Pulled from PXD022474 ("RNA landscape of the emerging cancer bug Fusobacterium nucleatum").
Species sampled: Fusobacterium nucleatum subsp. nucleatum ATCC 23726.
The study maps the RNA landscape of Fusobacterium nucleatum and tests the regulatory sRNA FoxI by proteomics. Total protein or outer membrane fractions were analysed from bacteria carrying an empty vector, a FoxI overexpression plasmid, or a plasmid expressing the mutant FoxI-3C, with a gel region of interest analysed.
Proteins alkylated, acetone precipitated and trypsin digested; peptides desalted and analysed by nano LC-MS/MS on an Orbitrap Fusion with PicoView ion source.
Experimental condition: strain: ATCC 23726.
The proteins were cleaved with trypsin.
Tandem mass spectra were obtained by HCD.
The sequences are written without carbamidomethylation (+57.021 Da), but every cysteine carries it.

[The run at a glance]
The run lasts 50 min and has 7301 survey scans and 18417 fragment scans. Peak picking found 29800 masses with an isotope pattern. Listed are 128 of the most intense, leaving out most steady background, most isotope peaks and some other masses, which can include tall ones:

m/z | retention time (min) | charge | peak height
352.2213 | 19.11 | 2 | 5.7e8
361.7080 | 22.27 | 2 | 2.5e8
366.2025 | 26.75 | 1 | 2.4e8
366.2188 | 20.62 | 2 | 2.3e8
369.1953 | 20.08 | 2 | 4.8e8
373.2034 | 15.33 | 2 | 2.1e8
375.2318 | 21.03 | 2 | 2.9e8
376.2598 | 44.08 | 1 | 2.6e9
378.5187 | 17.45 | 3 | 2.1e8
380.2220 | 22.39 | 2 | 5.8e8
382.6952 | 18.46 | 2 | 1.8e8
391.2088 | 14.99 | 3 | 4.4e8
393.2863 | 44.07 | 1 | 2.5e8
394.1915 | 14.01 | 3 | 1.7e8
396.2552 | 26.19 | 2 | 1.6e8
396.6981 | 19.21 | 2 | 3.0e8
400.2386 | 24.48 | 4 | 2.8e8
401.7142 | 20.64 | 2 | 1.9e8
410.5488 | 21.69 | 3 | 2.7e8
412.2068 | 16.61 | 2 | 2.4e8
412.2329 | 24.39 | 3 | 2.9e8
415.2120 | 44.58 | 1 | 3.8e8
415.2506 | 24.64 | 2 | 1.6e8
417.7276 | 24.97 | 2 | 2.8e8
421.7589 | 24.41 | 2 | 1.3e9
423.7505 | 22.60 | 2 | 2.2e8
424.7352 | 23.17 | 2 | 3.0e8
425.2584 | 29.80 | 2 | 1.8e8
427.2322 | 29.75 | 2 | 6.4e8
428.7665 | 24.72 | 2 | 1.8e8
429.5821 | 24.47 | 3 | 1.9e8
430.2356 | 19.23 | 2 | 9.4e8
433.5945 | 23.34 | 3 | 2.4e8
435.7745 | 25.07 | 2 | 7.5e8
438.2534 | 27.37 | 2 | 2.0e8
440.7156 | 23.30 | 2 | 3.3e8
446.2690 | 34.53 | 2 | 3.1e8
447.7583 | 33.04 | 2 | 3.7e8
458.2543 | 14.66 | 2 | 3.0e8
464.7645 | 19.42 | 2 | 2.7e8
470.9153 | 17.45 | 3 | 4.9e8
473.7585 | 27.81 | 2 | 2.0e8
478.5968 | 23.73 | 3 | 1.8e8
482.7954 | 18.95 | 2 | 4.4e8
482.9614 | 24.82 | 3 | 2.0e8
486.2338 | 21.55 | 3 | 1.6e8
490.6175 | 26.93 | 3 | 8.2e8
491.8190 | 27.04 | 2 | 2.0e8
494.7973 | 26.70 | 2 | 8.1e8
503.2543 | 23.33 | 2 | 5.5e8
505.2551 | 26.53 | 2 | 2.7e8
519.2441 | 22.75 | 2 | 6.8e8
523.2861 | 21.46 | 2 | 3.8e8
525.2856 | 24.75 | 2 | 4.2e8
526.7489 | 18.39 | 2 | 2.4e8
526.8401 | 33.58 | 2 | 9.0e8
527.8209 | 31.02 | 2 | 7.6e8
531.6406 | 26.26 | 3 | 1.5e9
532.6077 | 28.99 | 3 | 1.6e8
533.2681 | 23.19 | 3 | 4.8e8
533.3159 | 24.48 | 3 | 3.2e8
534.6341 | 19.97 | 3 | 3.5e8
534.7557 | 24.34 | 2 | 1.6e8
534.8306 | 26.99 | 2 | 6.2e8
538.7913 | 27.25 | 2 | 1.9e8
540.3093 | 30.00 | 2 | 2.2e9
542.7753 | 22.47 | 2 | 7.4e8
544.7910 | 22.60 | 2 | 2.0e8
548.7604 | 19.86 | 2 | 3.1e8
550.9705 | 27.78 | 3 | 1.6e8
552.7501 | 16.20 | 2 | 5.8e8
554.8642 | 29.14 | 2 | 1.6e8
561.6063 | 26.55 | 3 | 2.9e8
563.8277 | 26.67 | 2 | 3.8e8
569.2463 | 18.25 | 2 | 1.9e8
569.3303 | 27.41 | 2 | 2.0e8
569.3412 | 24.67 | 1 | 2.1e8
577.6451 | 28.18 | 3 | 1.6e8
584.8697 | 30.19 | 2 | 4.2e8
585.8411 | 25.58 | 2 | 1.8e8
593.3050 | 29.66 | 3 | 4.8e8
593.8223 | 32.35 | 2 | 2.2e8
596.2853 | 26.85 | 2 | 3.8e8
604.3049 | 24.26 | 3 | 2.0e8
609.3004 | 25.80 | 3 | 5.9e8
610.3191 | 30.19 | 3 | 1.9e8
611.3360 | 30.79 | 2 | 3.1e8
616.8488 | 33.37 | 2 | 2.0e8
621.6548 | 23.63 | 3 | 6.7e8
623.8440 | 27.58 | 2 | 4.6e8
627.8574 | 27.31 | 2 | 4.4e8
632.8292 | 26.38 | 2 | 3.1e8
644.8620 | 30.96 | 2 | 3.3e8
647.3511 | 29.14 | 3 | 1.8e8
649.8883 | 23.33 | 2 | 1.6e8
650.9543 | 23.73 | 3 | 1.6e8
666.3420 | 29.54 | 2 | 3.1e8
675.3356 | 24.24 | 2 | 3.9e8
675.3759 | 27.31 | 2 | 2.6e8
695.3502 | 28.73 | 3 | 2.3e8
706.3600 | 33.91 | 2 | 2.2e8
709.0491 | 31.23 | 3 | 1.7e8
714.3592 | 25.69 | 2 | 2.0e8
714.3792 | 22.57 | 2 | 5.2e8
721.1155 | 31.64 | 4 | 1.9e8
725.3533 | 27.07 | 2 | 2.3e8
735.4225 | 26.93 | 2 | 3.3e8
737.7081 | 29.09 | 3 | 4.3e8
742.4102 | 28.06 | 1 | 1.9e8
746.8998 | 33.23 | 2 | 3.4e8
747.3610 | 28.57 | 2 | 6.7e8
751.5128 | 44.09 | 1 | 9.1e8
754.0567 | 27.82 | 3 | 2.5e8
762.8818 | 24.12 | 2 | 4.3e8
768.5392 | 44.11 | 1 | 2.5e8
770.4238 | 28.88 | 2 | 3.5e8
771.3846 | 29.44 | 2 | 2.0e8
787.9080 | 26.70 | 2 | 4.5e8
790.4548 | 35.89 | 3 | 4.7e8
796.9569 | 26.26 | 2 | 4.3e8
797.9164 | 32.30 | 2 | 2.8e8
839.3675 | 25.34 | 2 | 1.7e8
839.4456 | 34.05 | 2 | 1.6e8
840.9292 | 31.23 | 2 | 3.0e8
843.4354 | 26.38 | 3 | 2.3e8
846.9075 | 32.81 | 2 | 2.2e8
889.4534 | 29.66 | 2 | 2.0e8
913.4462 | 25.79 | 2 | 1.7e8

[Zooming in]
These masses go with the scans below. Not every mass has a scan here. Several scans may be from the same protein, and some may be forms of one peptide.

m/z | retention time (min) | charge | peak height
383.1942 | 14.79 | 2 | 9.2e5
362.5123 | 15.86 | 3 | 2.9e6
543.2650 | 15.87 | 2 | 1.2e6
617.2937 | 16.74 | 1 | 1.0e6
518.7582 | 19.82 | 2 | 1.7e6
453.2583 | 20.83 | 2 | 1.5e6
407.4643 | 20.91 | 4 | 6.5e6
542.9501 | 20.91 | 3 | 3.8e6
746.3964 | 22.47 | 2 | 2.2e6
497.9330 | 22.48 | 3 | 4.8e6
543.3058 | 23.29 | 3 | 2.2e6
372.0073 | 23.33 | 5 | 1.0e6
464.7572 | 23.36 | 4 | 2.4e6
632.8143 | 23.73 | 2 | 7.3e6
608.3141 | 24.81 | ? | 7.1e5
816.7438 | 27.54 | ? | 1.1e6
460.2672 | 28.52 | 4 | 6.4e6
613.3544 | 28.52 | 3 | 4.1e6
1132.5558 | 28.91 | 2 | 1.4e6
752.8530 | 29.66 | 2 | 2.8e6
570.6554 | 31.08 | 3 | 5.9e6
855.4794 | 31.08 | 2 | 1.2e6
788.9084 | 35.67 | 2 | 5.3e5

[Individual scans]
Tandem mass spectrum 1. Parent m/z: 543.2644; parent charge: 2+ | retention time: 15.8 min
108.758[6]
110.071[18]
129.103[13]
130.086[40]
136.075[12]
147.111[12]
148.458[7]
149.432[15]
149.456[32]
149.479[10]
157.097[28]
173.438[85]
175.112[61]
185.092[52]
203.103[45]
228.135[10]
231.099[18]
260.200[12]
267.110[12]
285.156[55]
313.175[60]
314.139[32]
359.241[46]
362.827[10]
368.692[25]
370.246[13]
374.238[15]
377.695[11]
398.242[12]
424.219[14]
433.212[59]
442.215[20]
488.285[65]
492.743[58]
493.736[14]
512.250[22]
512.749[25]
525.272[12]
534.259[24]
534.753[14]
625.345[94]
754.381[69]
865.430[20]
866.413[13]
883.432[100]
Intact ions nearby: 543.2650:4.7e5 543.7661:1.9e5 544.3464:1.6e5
Candidate: TTEEHEALR (confidence 99%)
Interpreted peaks: 110.071 imm. H, 185.092 b2-H2O, 203.103 b2, 231.099 int(TE), 267.110 int(EH), 313.175 y5 2+, 314.139 b3-H2O, 359.241 y3, 368.692 y6-H2O 2+, 377.695 y6 2+, 433.212 y7-H2O 2+, 442.215 y7 2+, 488.285 y4, 492.743 y8 2+, 534.259 p-H2O 2+, 534.753 p-NH3 2+, 625.345 y5, 754.381 y6, 865.430 y7-H2O, 866.413 y7-NH3, 883.432 y7

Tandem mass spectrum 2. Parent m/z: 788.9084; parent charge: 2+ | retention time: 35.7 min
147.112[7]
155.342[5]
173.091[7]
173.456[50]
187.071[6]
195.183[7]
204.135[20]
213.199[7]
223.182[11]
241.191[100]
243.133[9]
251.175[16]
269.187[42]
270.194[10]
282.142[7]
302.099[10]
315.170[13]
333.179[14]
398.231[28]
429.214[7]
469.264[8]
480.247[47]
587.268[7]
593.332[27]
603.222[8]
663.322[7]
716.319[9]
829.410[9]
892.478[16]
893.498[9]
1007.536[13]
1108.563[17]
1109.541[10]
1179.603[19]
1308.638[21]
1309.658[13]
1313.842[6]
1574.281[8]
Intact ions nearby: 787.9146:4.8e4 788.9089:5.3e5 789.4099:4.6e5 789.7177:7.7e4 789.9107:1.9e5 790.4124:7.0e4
Candidate: (+42.01)-LLEATDGEIIFEGK (confidence 40%) or (+42.01)-LLEATDGEILFEGK (confidence 40%)
Leucine and isoleucine cannot be told apart here.
Interpreted peaks, taking the likeliest candidate: 147.112 y1, 173.091 int(AT), 187.071 int(GE), 204.135 y2, 241.191 a2, 243.133 int(LE), 251.175 b2-H2O, 269.187 b2, 302.099 int(DGE), 315.170 y3-H2O, 333.179 y3, 398.231 b3, 469.264 b4, 480.247 y4, 593.332 y5, 892.478 y8, 1108.563 y10, 1179.603 y11, 1308.638 y12

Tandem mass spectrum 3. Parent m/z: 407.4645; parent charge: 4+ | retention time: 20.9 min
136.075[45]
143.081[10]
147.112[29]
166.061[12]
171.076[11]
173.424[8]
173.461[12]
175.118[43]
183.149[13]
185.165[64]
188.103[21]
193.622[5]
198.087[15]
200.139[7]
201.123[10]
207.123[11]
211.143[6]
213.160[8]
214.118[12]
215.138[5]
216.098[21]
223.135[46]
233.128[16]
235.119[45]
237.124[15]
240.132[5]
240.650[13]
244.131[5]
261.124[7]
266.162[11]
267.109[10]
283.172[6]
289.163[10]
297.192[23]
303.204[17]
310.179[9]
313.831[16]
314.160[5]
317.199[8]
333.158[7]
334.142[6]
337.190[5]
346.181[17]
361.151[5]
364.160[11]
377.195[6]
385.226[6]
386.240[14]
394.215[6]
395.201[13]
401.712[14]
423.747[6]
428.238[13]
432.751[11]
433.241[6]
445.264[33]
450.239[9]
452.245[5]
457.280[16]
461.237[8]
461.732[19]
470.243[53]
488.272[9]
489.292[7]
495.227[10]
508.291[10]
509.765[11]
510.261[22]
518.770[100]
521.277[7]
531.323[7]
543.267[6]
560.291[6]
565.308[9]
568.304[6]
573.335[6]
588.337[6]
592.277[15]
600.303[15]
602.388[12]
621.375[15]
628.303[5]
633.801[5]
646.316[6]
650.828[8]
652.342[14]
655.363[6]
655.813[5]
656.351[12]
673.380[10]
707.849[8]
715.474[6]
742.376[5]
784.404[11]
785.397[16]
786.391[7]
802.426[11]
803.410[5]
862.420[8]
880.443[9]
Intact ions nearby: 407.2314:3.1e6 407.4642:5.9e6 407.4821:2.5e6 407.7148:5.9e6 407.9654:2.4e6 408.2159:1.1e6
Candidate: LVNTYPHELDGGRR (confidence 99%)
Interpreted peaks: 136.075 imm. Y, 175.118 y1, 185.165 a2, 188.103 int(NT-CO), 198.087 int(NT-H2O), 207.123 int(PH-CO), 213.160 b2, 214.118 int(VN), 216.098 int(NT), 223.135 y4 2+, 233.128 int(YP-CO), 235.119 int(PH), 261.124 int(YP), 267.109 int(HE), 310.179 b3-NH3, 313.831 y8 3+, 337.190 y6 2+, 346.181 y9 3+, 364.160 int(PHE), 401.712 y7 2+, 428.238 y4-NH3, 445.264 y4, 461.237 y8-H2O 2+, 461.732 y8-NH3 2+, 470.243 y8 2+, 509.765 y9-H2O 2+, 510.261 y9-NH3 2+, 518.770 y9 2+, 543.267 y5-NH3, 560.291 y5, 592.277 int(PHELD), 600.303 y10 2+, 650.828 y11 2+, 655.363 y6-H2O, 656.351 y6-NH3, 673.380 y6, 707.849 y12 2+, 784.404 y7-H2O, 785.397 y7-NH3, 802.426 y7
Likely also present: HKELIKDLQAM(+15.99)GVK/4 at m/z 407.23, with 147.112 y1, 266.162 b2, 303.204 y3, 450.239 y4, 508.291 b4, 521.277 y5, 621.375 b5

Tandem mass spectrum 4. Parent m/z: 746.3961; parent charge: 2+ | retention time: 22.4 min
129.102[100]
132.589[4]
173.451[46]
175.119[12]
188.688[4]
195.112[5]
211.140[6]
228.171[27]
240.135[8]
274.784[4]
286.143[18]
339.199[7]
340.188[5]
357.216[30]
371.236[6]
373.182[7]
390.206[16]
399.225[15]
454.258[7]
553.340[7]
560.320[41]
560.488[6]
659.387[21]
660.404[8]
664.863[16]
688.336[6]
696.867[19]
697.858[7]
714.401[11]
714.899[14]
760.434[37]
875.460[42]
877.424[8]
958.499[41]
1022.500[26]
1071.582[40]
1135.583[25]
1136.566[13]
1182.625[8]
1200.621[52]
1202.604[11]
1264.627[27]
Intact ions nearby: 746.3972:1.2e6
Candidate: VKELM(+15.99)DTVGLSQR (confidence 99%)
Interpreted peaks: 175.119 y1, 228.171 b2, 339.199 b3-H2O, 340.188 b3-NH3, 357.216 b3, 373.182 y3-NH3, 390.206 y3, 553.340 b5-CH4SO, 560.320 y5, 659.387 y6, 664.863 y12-CH4SO 2+, 696.867 y12 2+, 714.401 p-CH4SO 2+, 714.899 p-CH4SO 2+ iso1, 760.434 y7, 875.460 y8, 958.499 y9-CH4SO, 1022.500 y9, 1071.582 y10-CH4SO, 1135.583 y10, 1200.621 y11-CH4SO, 1264.627 y11

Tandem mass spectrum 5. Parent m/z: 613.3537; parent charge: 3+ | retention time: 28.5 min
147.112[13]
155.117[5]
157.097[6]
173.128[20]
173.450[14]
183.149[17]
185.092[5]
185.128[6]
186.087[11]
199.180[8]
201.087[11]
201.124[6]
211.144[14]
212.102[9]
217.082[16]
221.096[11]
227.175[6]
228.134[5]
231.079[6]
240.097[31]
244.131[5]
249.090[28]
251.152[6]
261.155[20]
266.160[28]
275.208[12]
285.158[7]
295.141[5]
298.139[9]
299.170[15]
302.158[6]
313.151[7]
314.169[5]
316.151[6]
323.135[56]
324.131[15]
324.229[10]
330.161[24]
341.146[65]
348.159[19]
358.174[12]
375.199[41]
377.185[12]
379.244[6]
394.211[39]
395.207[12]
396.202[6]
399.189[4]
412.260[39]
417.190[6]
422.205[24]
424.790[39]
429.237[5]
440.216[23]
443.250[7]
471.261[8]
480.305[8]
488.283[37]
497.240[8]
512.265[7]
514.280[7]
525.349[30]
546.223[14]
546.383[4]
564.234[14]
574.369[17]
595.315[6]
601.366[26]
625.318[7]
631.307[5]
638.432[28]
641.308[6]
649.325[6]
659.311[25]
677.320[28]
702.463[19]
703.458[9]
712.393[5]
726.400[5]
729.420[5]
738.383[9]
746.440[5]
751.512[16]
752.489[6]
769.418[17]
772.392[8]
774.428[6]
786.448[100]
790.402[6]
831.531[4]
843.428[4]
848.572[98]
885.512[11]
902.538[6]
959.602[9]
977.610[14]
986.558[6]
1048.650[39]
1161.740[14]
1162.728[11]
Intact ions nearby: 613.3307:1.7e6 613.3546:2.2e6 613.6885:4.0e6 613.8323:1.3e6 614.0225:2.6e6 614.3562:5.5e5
Candidate: M(+15.99)TVSEIIAEPLIIHKK (confidence 99%)
Interpreted peaks: 147.112 y1, 185.092 b2-CH4SO, 221.096 a2, 231.079 b2-H2O, 249.090 b2, 275.208 y2, 298.139 int(AEP), 314.169 int(IAE), 316.151 int(VSE), 324.229 int(PLI), 348.159 b3, 379.244 int(IHK), 412.260 y3, 424.790 y7 2+, 429.237 int(VSEI), 443.250 int(SEII), 480.305 y8-H2O 2+, 525.349 y4, 546.223 b5-H2O, 564.234 b5, 574.369 int(PLIIH), 638.432 y5, 649.325 a6, 659.311 b6-H2O, 677.320 b6, 702.463 int(PLIIHK), 726.400 b7-CH4SO, 751.512 y6, 772.392 b7-H2O, 790.402 b7, 831.531 y7-NH3, 843.428 b8-H2O, 848.572 y7, 959.602 y8-H2O, 977.610 y8, 1048.650 y9, 1161.740 y10

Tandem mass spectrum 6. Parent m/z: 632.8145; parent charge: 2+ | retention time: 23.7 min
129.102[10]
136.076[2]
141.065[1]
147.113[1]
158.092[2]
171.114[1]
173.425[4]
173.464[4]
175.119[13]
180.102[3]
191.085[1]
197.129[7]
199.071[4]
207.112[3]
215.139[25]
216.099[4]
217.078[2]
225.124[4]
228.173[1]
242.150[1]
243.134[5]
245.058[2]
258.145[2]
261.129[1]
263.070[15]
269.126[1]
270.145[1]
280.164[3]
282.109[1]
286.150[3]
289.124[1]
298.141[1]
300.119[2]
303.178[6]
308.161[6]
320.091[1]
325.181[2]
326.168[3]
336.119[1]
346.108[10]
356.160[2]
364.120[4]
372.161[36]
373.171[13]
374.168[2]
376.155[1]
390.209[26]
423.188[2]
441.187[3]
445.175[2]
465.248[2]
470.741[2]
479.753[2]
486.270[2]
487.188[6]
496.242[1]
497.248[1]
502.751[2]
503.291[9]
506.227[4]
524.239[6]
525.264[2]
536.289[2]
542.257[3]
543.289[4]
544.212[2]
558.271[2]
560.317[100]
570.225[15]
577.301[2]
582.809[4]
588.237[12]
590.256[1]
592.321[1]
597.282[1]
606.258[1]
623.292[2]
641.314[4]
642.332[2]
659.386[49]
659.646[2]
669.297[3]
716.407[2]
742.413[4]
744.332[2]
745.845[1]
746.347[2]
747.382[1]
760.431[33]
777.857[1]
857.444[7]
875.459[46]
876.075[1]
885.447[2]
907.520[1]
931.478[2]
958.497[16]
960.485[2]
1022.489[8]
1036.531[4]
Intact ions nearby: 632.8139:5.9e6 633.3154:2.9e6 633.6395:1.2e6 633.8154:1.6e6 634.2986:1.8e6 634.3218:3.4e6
Compared with scan 4, the neutral mass is about 227.16 Da lighter. Shared peaks include scan 4's y1, y3, y5, y6, y7, y8 and y9.
Candidate: ELM(+15.99)DTVGLSQR (confidence 99%)
Interpreted peaks: 158.092 y1-NH3, 171.114 int(GL), 175.119 y1, 215.139 a2, 216.099 int(SQ), 225.124 b2-H2O, 243.134 b2, 258.145 int(TVG), 261.129 int(LM(+15.99)), 263.070 int(M(+15.99)D), 286.150 y2-NH3, 303.178 y2, 346.108 int(M(+15.99)DT-H2O), 364.120 int(M(+15.99)DT), 372.161 b3-H2O, 373.171 int(DTVG), 376.155 int(LM(+15.99)D), 390.209 y3, 486.270 y4-NH3, 487.188 b4-H2O, 502.751 y9-H2O 2+, 503.291 y4, 543.289 y5-NH3, 560.317 y5, 588.237 b5-H2O, 641.314 b6-CH4SO, 659.386 y6, 742.413 y7-H2O, 744.332 b7-H2O, 760.431 y7, 857.444 y8-H2O, 875.459 y8, 958.497 y9-CH4SO, 1022.489 y9

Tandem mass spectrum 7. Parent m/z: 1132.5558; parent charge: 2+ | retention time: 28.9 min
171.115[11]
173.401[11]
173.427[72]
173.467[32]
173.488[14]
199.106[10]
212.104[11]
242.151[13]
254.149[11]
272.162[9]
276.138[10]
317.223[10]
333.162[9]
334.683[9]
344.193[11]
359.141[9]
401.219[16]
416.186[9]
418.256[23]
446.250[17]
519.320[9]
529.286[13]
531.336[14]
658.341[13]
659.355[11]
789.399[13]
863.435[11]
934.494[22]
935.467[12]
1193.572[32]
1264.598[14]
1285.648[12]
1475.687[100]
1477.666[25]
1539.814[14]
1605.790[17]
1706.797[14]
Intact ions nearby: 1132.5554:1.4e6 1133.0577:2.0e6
Candidate: LGAFGLTEPNAGSDAGGTETTAVK (confidence 90%)
Interpreted peaks: 171.115 b2, 242.151 b3, 254.149 int(GLT-H2O), 272.162 int(GLT), 276.138 int(GAF), 317.223 y3, 446.250 b5, 519.320 y5, 789.399 b8, 863.435 y9, 934.494 y10, 1193.572 y13, 1264.598 y14, 1475.687 y16

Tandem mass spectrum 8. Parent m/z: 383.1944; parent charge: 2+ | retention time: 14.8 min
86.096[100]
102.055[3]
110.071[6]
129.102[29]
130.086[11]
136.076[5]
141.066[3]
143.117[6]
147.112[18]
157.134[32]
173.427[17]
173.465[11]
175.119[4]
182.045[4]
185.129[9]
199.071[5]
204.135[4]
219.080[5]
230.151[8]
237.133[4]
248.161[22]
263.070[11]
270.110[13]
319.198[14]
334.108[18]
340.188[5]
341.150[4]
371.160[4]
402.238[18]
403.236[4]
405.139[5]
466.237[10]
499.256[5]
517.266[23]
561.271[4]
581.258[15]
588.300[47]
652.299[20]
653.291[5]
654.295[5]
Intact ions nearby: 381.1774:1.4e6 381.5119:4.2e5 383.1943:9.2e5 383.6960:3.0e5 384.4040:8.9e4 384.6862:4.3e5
Candidate: LADM(+15.99)ATK (confidence 99%)
Interpreted peaks: 86.096 imm. L/I, 129.102 y1-H2O, 130.086 y1-NH3, 147.112 y1, 157.134 a2, 185.129 b2, 219.080 int(M(+15.99)A), 230.151 y2-H2O, 248.161 y2, 263.070 int(DM(+15.99)), 319.198 y3, 334.108 int(ADM(+15.99)), 402.238 y4-CH4SO, 466.237 y4, 517.266 y5-CH4SO, 581.258 y5, 588.300 y6-CH4SO, 652.299 y6

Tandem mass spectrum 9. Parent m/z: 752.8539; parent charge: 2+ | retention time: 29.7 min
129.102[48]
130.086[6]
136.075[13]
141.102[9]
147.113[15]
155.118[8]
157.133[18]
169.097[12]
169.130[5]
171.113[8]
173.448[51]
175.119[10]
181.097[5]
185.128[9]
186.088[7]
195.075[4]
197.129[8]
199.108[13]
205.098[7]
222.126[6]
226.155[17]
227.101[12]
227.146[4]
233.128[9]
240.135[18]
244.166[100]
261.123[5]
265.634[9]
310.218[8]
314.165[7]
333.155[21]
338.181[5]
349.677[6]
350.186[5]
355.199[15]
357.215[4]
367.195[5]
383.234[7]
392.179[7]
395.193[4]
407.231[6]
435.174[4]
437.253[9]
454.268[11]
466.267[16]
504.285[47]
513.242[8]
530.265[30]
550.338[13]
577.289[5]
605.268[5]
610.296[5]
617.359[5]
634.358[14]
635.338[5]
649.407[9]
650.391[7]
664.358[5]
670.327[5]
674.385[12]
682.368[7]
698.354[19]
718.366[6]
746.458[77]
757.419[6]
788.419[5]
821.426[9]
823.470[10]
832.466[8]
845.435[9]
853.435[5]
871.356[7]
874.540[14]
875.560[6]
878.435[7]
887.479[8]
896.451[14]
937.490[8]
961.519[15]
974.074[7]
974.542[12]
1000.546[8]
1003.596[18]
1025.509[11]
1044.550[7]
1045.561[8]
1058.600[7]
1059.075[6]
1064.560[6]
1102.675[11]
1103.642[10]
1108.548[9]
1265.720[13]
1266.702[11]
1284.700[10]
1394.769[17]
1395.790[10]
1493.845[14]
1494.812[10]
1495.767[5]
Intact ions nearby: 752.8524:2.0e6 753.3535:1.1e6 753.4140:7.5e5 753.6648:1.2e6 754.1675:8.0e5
Candidate: FGQM(+15.99)GFM(+15.99)GLPYPK (confidence 99%)
Interpreted peaks: 129.102 y1-H2O, 130.086 y1-NH3, 136.075 imm. Y, 147.113 y1, 205.098 b2, 226.155 y2-H2O, 244.166 y2, 333.155 b3, 407.231 y3, 504.285 y4, 617.359 y5, 674.385 y6, 757.419 y7-CH4SO, 821.426 y7, 961.519 y9-CH4SO, 1025.509 y9, 1108.548 y10-CH4SO

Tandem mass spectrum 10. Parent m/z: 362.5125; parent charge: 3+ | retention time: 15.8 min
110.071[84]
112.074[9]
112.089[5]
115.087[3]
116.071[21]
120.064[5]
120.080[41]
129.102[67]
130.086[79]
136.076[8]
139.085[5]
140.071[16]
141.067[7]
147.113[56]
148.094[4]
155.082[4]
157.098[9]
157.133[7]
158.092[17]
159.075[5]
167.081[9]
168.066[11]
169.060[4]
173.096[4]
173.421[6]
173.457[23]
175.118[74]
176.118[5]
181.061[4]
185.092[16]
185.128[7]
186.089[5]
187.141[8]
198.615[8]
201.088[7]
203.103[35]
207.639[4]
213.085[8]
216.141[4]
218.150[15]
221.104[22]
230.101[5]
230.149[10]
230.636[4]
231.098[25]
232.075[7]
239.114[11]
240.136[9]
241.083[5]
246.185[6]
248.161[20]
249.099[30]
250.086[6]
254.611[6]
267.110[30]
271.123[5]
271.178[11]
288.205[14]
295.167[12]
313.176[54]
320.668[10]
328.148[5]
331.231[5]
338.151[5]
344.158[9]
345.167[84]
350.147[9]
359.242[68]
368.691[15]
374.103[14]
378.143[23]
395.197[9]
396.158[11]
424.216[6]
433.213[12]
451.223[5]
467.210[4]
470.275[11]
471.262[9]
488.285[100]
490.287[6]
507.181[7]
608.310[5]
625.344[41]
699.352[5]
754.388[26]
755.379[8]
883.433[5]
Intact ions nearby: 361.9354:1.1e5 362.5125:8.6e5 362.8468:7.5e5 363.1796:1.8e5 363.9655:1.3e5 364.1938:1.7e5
The same neutral mass as scan 1, at another charge and at about the same time. The peaks in common include that scan's b2, y3, y4, y5, y5 2+, y6 and y7.
Candidate: TTEEHEALR (confidence 99%)
Interpreted peaks: 110.071 imm. H, 158.092 y1-NH3, 175.118 y1, 185.092 b2-H2O, 203.103 b2, 271.178 y2-NH3, 288.205 y2, 313.176 y5 2+, 359.242 y3, 368.691 y6-H2O 2+, 433.213 y7-H2O 2+, 470.275 y4-H2O, 471.262 y4-NH3, 488.285 y4, 625.344 y5, 754.388 y6, 883.433 y7

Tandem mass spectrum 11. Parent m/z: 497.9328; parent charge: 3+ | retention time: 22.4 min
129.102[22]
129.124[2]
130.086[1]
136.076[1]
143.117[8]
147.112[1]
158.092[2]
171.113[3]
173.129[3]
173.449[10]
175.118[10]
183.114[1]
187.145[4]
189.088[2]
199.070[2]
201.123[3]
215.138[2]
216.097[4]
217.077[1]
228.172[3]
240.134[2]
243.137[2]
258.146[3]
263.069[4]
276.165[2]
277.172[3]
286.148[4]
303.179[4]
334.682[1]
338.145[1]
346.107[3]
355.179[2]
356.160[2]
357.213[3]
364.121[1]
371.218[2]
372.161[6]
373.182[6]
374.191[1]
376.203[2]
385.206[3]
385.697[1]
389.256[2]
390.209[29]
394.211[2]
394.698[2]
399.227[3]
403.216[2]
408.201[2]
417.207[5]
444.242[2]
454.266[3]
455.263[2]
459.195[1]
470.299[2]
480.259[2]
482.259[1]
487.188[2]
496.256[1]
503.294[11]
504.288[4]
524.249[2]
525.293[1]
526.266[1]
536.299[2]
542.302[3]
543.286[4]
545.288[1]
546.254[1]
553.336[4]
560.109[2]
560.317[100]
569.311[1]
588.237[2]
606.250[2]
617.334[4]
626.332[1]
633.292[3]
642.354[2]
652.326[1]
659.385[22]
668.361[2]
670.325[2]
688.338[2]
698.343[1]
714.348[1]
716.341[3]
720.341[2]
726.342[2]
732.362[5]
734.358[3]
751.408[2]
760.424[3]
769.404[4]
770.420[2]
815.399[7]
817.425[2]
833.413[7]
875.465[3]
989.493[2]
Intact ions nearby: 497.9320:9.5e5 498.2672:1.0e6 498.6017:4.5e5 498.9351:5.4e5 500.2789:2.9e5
Same neutral mass as scan 4, in a different charge state and at about the same time. Shared peaks include that scan's b2, b3, y1, y3, y5, y6, y7 and y8.
Candidate: VKELM(+15.99)DTVGLSQR (confidence 98%)
Interpreted peaks: 143.117 int(GL-CO), 158.092 y1-NH3, 171.113 int(GL), 173.129 int(TV-CO), 175.118 y1, 183.114 int(TV-H2O), 201.123 int(TV), 215.138 int(EL-CO), 216.097 int(SQ), 228.172 b2, 240.134 int(KE-H2O), 243.137 int(EL), 258.146 int(KE), 263.069 int(M(+15.99)D), 286.148 y2-NH3, 303.179 y2, 346.107 int(M(+15.99)DT-H2O), 357.213 b3, 364.121 int(M(+15.99)DT), 373.182 y3-NH3, 390.209 y3, 408.201 b7-H2O 2+, 417.207 b7 2+, 470.299 b4, 503.294 y4, 542.302 y5-H2O, 543.286 y5-NH3, 553.336 b5-CH4SO, 560.317 y5, 617.334 b5, 642.354 y6-NH3, 659.385 y6, 668.361 b6-CH4SO, 688.338 y12-NH3 2+, 714.348 b6-H2O, 732.362 b6, 760.424 y7, 815.399 b7-H2O, 833.413 b7, 875.465 y8, 989.493 b9

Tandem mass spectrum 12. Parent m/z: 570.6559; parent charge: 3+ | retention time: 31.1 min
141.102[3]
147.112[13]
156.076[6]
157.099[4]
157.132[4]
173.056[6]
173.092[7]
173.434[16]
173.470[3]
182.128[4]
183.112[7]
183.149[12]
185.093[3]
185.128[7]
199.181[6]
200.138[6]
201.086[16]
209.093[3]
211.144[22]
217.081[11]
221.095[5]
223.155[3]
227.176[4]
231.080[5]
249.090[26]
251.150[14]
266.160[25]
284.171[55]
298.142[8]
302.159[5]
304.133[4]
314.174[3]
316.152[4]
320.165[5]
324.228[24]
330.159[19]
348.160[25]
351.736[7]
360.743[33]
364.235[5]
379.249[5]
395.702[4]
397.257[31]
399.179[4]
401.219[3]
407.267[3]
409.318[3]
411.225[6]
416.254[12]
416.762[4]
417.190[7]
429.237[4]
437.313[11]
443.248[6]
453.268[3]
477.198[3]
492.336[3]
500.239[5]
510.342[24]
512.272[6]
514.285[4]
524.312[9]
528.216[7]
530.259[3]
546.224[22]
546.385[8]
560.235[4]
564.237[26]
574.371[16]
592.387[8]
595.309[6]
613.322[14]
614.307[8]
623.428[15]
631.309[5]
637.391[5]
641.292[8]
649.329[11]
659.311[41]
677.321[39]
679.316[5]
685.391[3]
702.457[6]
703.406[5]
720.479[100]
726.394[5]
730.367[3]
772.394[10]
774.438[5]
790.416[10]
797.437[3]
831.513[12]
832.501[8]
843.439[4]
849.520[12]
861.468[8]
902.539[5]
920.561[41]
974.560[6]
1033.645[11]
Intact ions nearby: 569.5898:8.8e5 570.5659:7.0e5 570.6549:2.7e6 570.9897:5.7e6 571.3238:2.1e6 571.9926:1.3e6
Compared with scan 5, this peptide measures about 128.09 Da lighter. Shared peaks include scan 5's b2, b3, b5, b6 and y1. Moved by the same mass: that scan's y3 to 284.171 (y2 here), y4 to 397.257 (y3 here), y5 to 510.342 (y4 here), y6 to 623.428 (y5 here), y7 to 720.479 (y6 here).
Candidate: M(+15.99)TVSEIIAEPLIIHK (confidence 99%)
Interpreted peaks: 147.112 y1, 173.092 int(AE-CO), 183.149 int(PL-CO), 185.093 b2-CH4SO, 185.128 int(IA), 199.181 int(II-CO), 201.086 int(AE), 211.144 int(PL), 217.081 int(SE), 221.095 a2, 223.155 int(IH-CO), 227.176 int(II), 231.080 b2-H2O, 249.090 b2, 251.150 int(IH), 266.160 y2-H2O, 284.171 y2, 298.142 int(AEP), 314.174 int(IAE), 316.152 int(VSE), 320.165 a3, 324.228 int(PLI), 348.160 b3, 360.743 y6 2+, 364.235 int(IIH), 379.249 y3-H2O, 397.257 y3, 411.225 int(IAEP), 416.254 y7-H2O 2+, 429.237 int(VSEI), 437.313 int(PLII), 443.248 int(SEII), 500.239 b5-CH4SO, 510.342 y4, 546.224 b5-H2O, 564.237 b5, 574.371 int(PLIIH), 613.322 b6-CH4SO, 623.428 y5, 649.329 a6, 659.311 b6-H2O, 677.321 b6, 720.479 y6, 772.394 b7-H2O, 831.513 y7-H2O, 832.501 y7-NH3, 843.439 b8-H2O, 849.520 y7, 920.561 y8, 1033.645 y9

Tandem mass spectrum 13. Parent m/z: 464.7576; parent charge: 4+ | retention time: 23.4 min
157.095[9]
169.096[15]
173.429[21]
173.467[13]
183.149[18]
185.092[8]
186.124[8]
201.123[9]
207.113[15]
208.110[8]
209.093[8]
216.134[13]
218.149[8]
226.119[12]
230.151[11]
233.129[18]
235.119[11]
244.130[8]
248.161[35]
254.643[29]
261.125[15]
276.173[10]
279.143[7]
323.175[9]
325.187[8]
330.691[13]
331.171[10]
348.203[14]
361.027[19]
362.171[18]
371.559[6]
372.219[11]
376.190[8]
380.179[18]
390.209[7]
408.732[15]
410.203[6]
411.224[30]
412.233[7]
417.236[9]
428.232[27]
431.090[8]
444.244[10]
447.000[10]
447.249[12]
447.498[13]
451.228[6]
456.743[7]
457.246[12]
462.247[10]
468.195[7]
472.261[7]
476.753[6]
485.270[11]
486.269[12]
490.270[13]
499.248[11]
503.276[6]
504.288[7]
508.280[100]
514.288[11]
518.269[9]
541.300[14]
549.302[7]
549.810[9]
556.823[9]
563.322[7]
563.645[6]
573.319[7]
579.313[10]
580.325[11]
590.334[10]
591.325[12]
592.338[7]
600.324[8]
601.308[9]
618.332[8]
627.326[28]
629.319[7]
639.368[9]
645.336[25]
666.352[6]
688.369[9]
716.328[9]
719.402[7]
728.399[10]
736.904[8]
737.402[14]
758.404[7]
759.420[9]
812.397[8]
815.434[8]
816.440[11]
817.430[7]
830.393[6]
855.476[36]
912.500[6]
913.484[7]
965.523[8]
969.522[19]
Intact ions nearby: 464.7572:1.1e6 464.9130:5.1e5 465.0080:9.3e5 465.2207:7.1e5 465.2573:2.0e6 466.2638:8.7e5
Candidate: APSKDLFKNPIHPYTK (confidence 99%)
Interpreted peaks: 169.096 b2, 230.151 y2-H2O, 248.161 y2, 254.643 y4 2+, 323.175 y5 2+, 325.187 int(NPI), 348.203 int(PIH), 362.171 int(PYT), 376.190 int(DLF), 411.224 y3, 428.232 y7 2+, 444.244 int(SKDL), 447.000 y15 4+, 447.249 y15 4+ iso1, 447.498 y15 4+ iso2, 462.247 int(NPIH), 476.753 y8-NH3 2+, 485.270 y8 2+, 490.270 y4-H2O, 499.248 b5, 508.280 y4, 541.300 int(PSKDL), 549.302 y9 2+, 549.810 b10 2+, 563.322 y14 3+, 627.326 y5-H2O, 645.336 y5, 666.352 b12-NH3 2+, 688.369 int(PSKDLF), 728.399 y12-NH3 2+, 736.904 y12 2+, 737.402 y12 2+ iso1, 855.476 y7, 969.522 y8

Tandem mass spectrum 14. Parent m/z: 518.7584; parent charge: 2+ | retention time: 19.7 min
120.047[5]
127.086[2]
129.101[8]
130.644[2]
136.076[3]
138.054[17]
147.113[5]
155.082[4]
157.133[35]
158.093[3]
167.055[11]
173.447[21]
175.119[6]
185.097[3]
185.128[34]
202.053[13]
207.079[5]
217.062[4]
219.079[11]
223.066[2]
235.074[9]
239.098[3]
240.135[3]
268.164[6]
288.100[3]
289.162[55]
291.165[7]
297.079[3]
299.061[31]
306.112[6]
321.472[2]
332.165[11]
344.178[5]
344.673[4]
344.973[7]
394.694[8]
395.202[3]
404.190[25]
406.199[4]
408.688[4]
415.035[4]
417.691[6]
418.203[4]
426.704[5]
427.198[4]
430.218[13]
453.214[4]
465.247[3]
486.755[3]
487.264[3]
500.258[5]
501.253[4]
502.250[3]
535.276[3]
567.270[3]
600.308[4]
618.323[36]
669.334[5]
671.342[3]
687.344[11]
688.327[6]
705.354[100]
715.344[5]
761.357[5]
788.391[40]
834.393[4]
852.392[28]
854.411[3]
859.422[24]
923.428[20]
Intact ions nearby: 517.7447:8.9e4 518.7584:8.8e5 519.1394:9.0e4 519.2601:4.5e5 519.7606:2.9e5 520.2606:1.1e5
Candidate: IAM(+15.99)STLDGGR (confidence 99%)
Interpreted peaks: 157.133 a2, 158.093 y1-NH3, 175.119 y1, 185.128 b2, 207.079 int(M(+15.99)S-CO), 219.079 int(AM(+15.99)), 235.074 int(M(+15.99)S), 268.164 b3-CH4SO, 288.100 int(AM(+15.99)S-H2O), 289.162 y3, 306.112 int(AM(+15.99)S), 332.165 b3, 344.178 y7-H2O 2+, 404.190 y4, 417.691 y8-H2O 2+, 453.214 y9-H2O 2+, 600.308 y6-H2O, 618.323 y6, 687.344 y7-H2O, 688.327 y7-NH3, 705.354 y7, 788.391 y8-CH4SO, 852.392 y8, 923.428 y9

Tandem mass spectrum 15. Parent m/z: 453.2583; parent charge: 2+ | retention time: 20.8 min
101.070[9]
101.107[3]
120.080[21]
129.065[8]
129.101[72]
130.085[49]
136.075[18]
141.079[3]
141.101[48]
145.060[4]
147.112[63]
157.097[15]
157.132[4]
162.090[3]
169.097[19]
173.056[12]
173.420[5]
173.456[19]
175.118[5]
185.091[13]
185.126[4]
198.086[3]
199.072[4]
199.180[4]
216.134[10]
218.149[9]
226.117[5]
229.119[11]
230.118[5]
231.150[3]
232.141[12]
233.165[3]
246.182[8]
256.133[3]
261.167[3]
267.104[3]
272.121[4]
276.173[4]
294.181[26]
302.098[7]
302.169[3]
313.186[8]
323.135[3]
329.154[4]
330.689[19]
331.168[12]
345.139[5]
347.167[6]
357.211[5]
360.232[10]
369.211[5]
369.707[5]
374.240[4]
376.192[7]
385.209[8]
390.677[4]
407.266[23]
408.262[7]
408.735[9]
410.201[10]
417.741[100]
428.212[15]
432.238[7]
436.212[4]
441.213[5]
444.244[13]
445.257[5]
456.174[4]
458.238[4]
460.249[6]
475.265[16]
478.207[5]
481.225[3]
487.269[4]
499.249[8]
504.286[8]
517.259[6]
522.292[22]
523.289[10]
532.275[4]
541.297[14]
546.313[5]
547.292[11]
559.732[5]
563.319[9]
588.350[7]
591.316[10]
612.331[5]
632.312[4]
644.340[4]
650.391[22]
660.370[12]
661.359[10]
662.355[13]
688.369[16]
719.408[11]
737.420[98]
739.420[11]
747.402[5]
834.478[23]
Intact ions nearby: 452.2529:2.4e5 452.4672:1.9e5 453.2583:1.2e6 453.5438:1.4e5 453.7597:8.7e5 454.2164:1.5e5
Candidate: APSKDLFK (confidence 99%)
Interpreted peaks: 101.107 imm. K, 120.080 imm. F, 129.101 y1-H2O, 130.085 y1-NH3, 141.101 a2, 147.112 y1, 157.097 int(PS-CO), 169.097 b2, 185.091 int(PS), 216.134 int(SK), 229.119 int(DL), 256.133 b3, 276.173 y2-H2O, 294.181 y2, 313.186 int(PSK), 357.211 int(KDL), 369.211 y6 2+, 407.266 y3, 408.735 y7-H2O 2+, 417.741 y7 2+, 428.212 int(PSKD), 444.244 int(SKDL), 499.249 b5, 504.286 y4-H2O, 522.292 y4, 541.297 int(PSKDL), 612.331 b6, 650.391 y5, 688.369 int(PSKDLF), 719.408 y6-H2O, 737.420 y6, 834.478 y7

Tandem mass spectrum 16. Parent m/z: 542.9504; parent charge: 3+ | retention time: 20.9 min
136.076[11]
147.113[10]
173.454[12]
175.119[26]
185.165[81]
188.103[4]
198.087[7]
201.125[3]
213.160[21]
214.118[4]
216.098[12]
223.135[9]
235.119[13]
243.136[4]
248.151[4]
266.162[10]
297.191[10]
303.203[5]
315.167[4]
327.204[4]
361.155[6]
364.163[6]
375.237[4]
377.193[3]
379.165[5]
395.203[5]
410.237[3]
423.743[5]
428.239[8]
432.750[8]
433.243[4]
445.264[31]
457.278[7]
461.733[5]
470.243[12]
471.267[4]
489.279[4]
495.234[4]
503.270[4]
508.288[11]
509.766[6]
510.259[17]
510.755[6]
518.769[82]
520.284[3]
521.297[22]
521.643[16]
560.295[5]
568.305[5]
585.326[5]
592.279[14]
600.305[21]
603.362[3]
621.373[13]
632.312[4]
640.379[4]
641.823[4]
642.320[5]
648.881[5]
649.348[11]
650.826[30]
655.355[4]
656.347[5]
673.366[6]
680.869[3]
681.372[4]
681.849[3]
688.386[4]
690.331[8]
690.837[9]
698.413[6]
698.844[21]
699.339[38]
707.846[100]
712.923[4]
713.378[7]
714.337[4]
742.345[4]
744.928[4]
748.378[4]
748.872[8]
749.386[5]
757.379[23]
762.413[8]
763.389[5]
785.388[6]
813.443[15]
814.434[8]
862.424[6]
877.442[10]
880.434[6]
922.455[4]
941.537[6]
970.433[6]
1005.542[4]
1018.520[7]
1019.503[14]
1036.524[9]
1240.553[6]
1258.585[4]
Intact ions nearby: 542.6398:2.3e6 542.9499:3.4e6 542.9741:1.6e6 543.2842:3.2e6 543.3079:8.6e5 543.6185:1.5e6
The same neutral mass as scan 3, in a different charge state and at about the same time. Shared peaks include that scan's y4 2+, y5, y6, y8 2+, y9 2+, y10 2+, y11 2+ and y12 2+.
Candidate: LVNTYPHELDGGRR (confidence 99%)
Interpreted peaks: 136.076 imm. Y, 175.119 y1, 185.165 a2, 188.103 int(NT-CO), 198.087 int(NT-H2O), 213.160 b2, 214.118 int(VN), 216.098 int(NT), 223.135 y4 2+, 235.119 int(PH), 243.136 int(EL), 315.167 int(VNT), 327.204 b3, 364.163 int(PHE), 379.165 int(NTY), 410.237 b4-H2O, 428.239 y4-NH3, 445.264 y4, 461.733 y8-NH3 2+, 470.243 y8 2+, 509.766 y9-H2O 2+, 510.259 y9-NH3 2+, 518.769 y9 2+, 560.295 y5, 600.305 y10 2+, 641.823 y11-H2O 2+, 642.320 y11-NH3 2+, 650.826 y11 2+, 656.347 y6-NH3, 673.366 y6, 698.844 y12-H2O 2+, 699.339 y12-NH3 2+, 707.846 y12 2+, 748.378 y13-H2O 2+, 748.872 y13-NH3 2+, 757.379 y13 2+, 785.388 y7-NH3, 922.455 y8-NH3, 1018.520 y9-H2O, 1019.503 y9-NH3, 1036.524 y9
Likely also present: HKELIKDLQAM(+15.99)GVK/3 at m/z 542.64, with 147.113 y1, 266.162 b2, 303.203 y3, 395.203 b3, 508.288 b4, 621.373 b5, 877.442 y8, 1005.542 y9

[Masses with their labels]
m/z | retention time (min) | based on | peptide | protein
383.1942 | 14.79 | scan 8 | LADM(+15.99)ATK | bcd
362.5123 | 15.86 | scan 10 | TTEEHEALR | bcd
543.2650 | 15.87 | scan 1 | TTEEHEALR | bcd
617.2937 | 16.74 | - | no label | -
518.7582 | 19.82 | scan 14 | IAM(+15.99)STLDGGR | bcd
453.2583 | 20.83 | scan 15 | APSKDLFK | oppF4
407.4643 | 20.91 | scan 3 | LVNTYPHELDGGRR | oppF4
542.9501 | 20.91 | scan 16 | LVNTYPHELDGGRR | oppF4
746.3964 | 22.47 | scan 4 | VKELM(+15.99)DTVGLSQR | oppF4
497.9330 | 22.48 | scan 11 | VKELM(+15.99)DTVGLSQR | oppF4
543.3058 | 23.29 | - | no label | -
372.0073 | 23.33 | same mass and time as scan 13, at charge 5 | APSKDLFKNPIHPYTK | oppF4
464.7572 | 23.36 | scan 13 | APSKDLFKNPIHPYTK | oppF4
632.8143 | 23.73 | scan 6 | ELM(+15.99)DTVGLSQR | oppF4
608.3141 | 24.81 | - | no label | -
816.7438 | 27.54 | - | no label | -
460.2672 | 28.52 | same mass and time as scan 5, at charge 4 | M(+15.99)TVSEIIAEPLIIHKK | oppF4
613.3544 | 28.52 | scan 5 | M(+15.99)TVSEIIAEPLIIHKK | oppF4
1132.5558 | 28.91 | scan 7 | LGAFGLTEPNAGSDAGGTETTAVK | bcd
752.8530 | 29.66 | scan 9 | FGQM(+15.99)GFM(+15.99)GLPYPK | bcd
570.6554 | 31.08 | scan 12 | M(+15.99)TVSEIIAEPLIIHK | oppF4
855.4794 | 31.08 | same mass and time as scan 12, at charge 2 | M(+15.99)TVSEIIAEPLIIHK | oppF4
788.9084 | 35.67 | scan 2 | (+42.01)-LLEATDGEIIFEGK (I or L uncertain) | oppF4

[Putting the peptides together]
- Scans 1, 7, 8, 9, 10 and 14: 5 peptides of Rubredoxin (bcd, D5RDA0). These scans cover residues 5-13, 45-57, 120-143, 234-243 and 285-291 of its 636 residues.
- Scans 2, 3, 4, 5, 6, 11, 12, 13, 15 and 16: 8 peptides of ABC transporter, ATP-binding protein (oppF4, D5RBU9). These scans cover residues 58-71, 103-118, 129-155 and 232-247 of its 324 residues.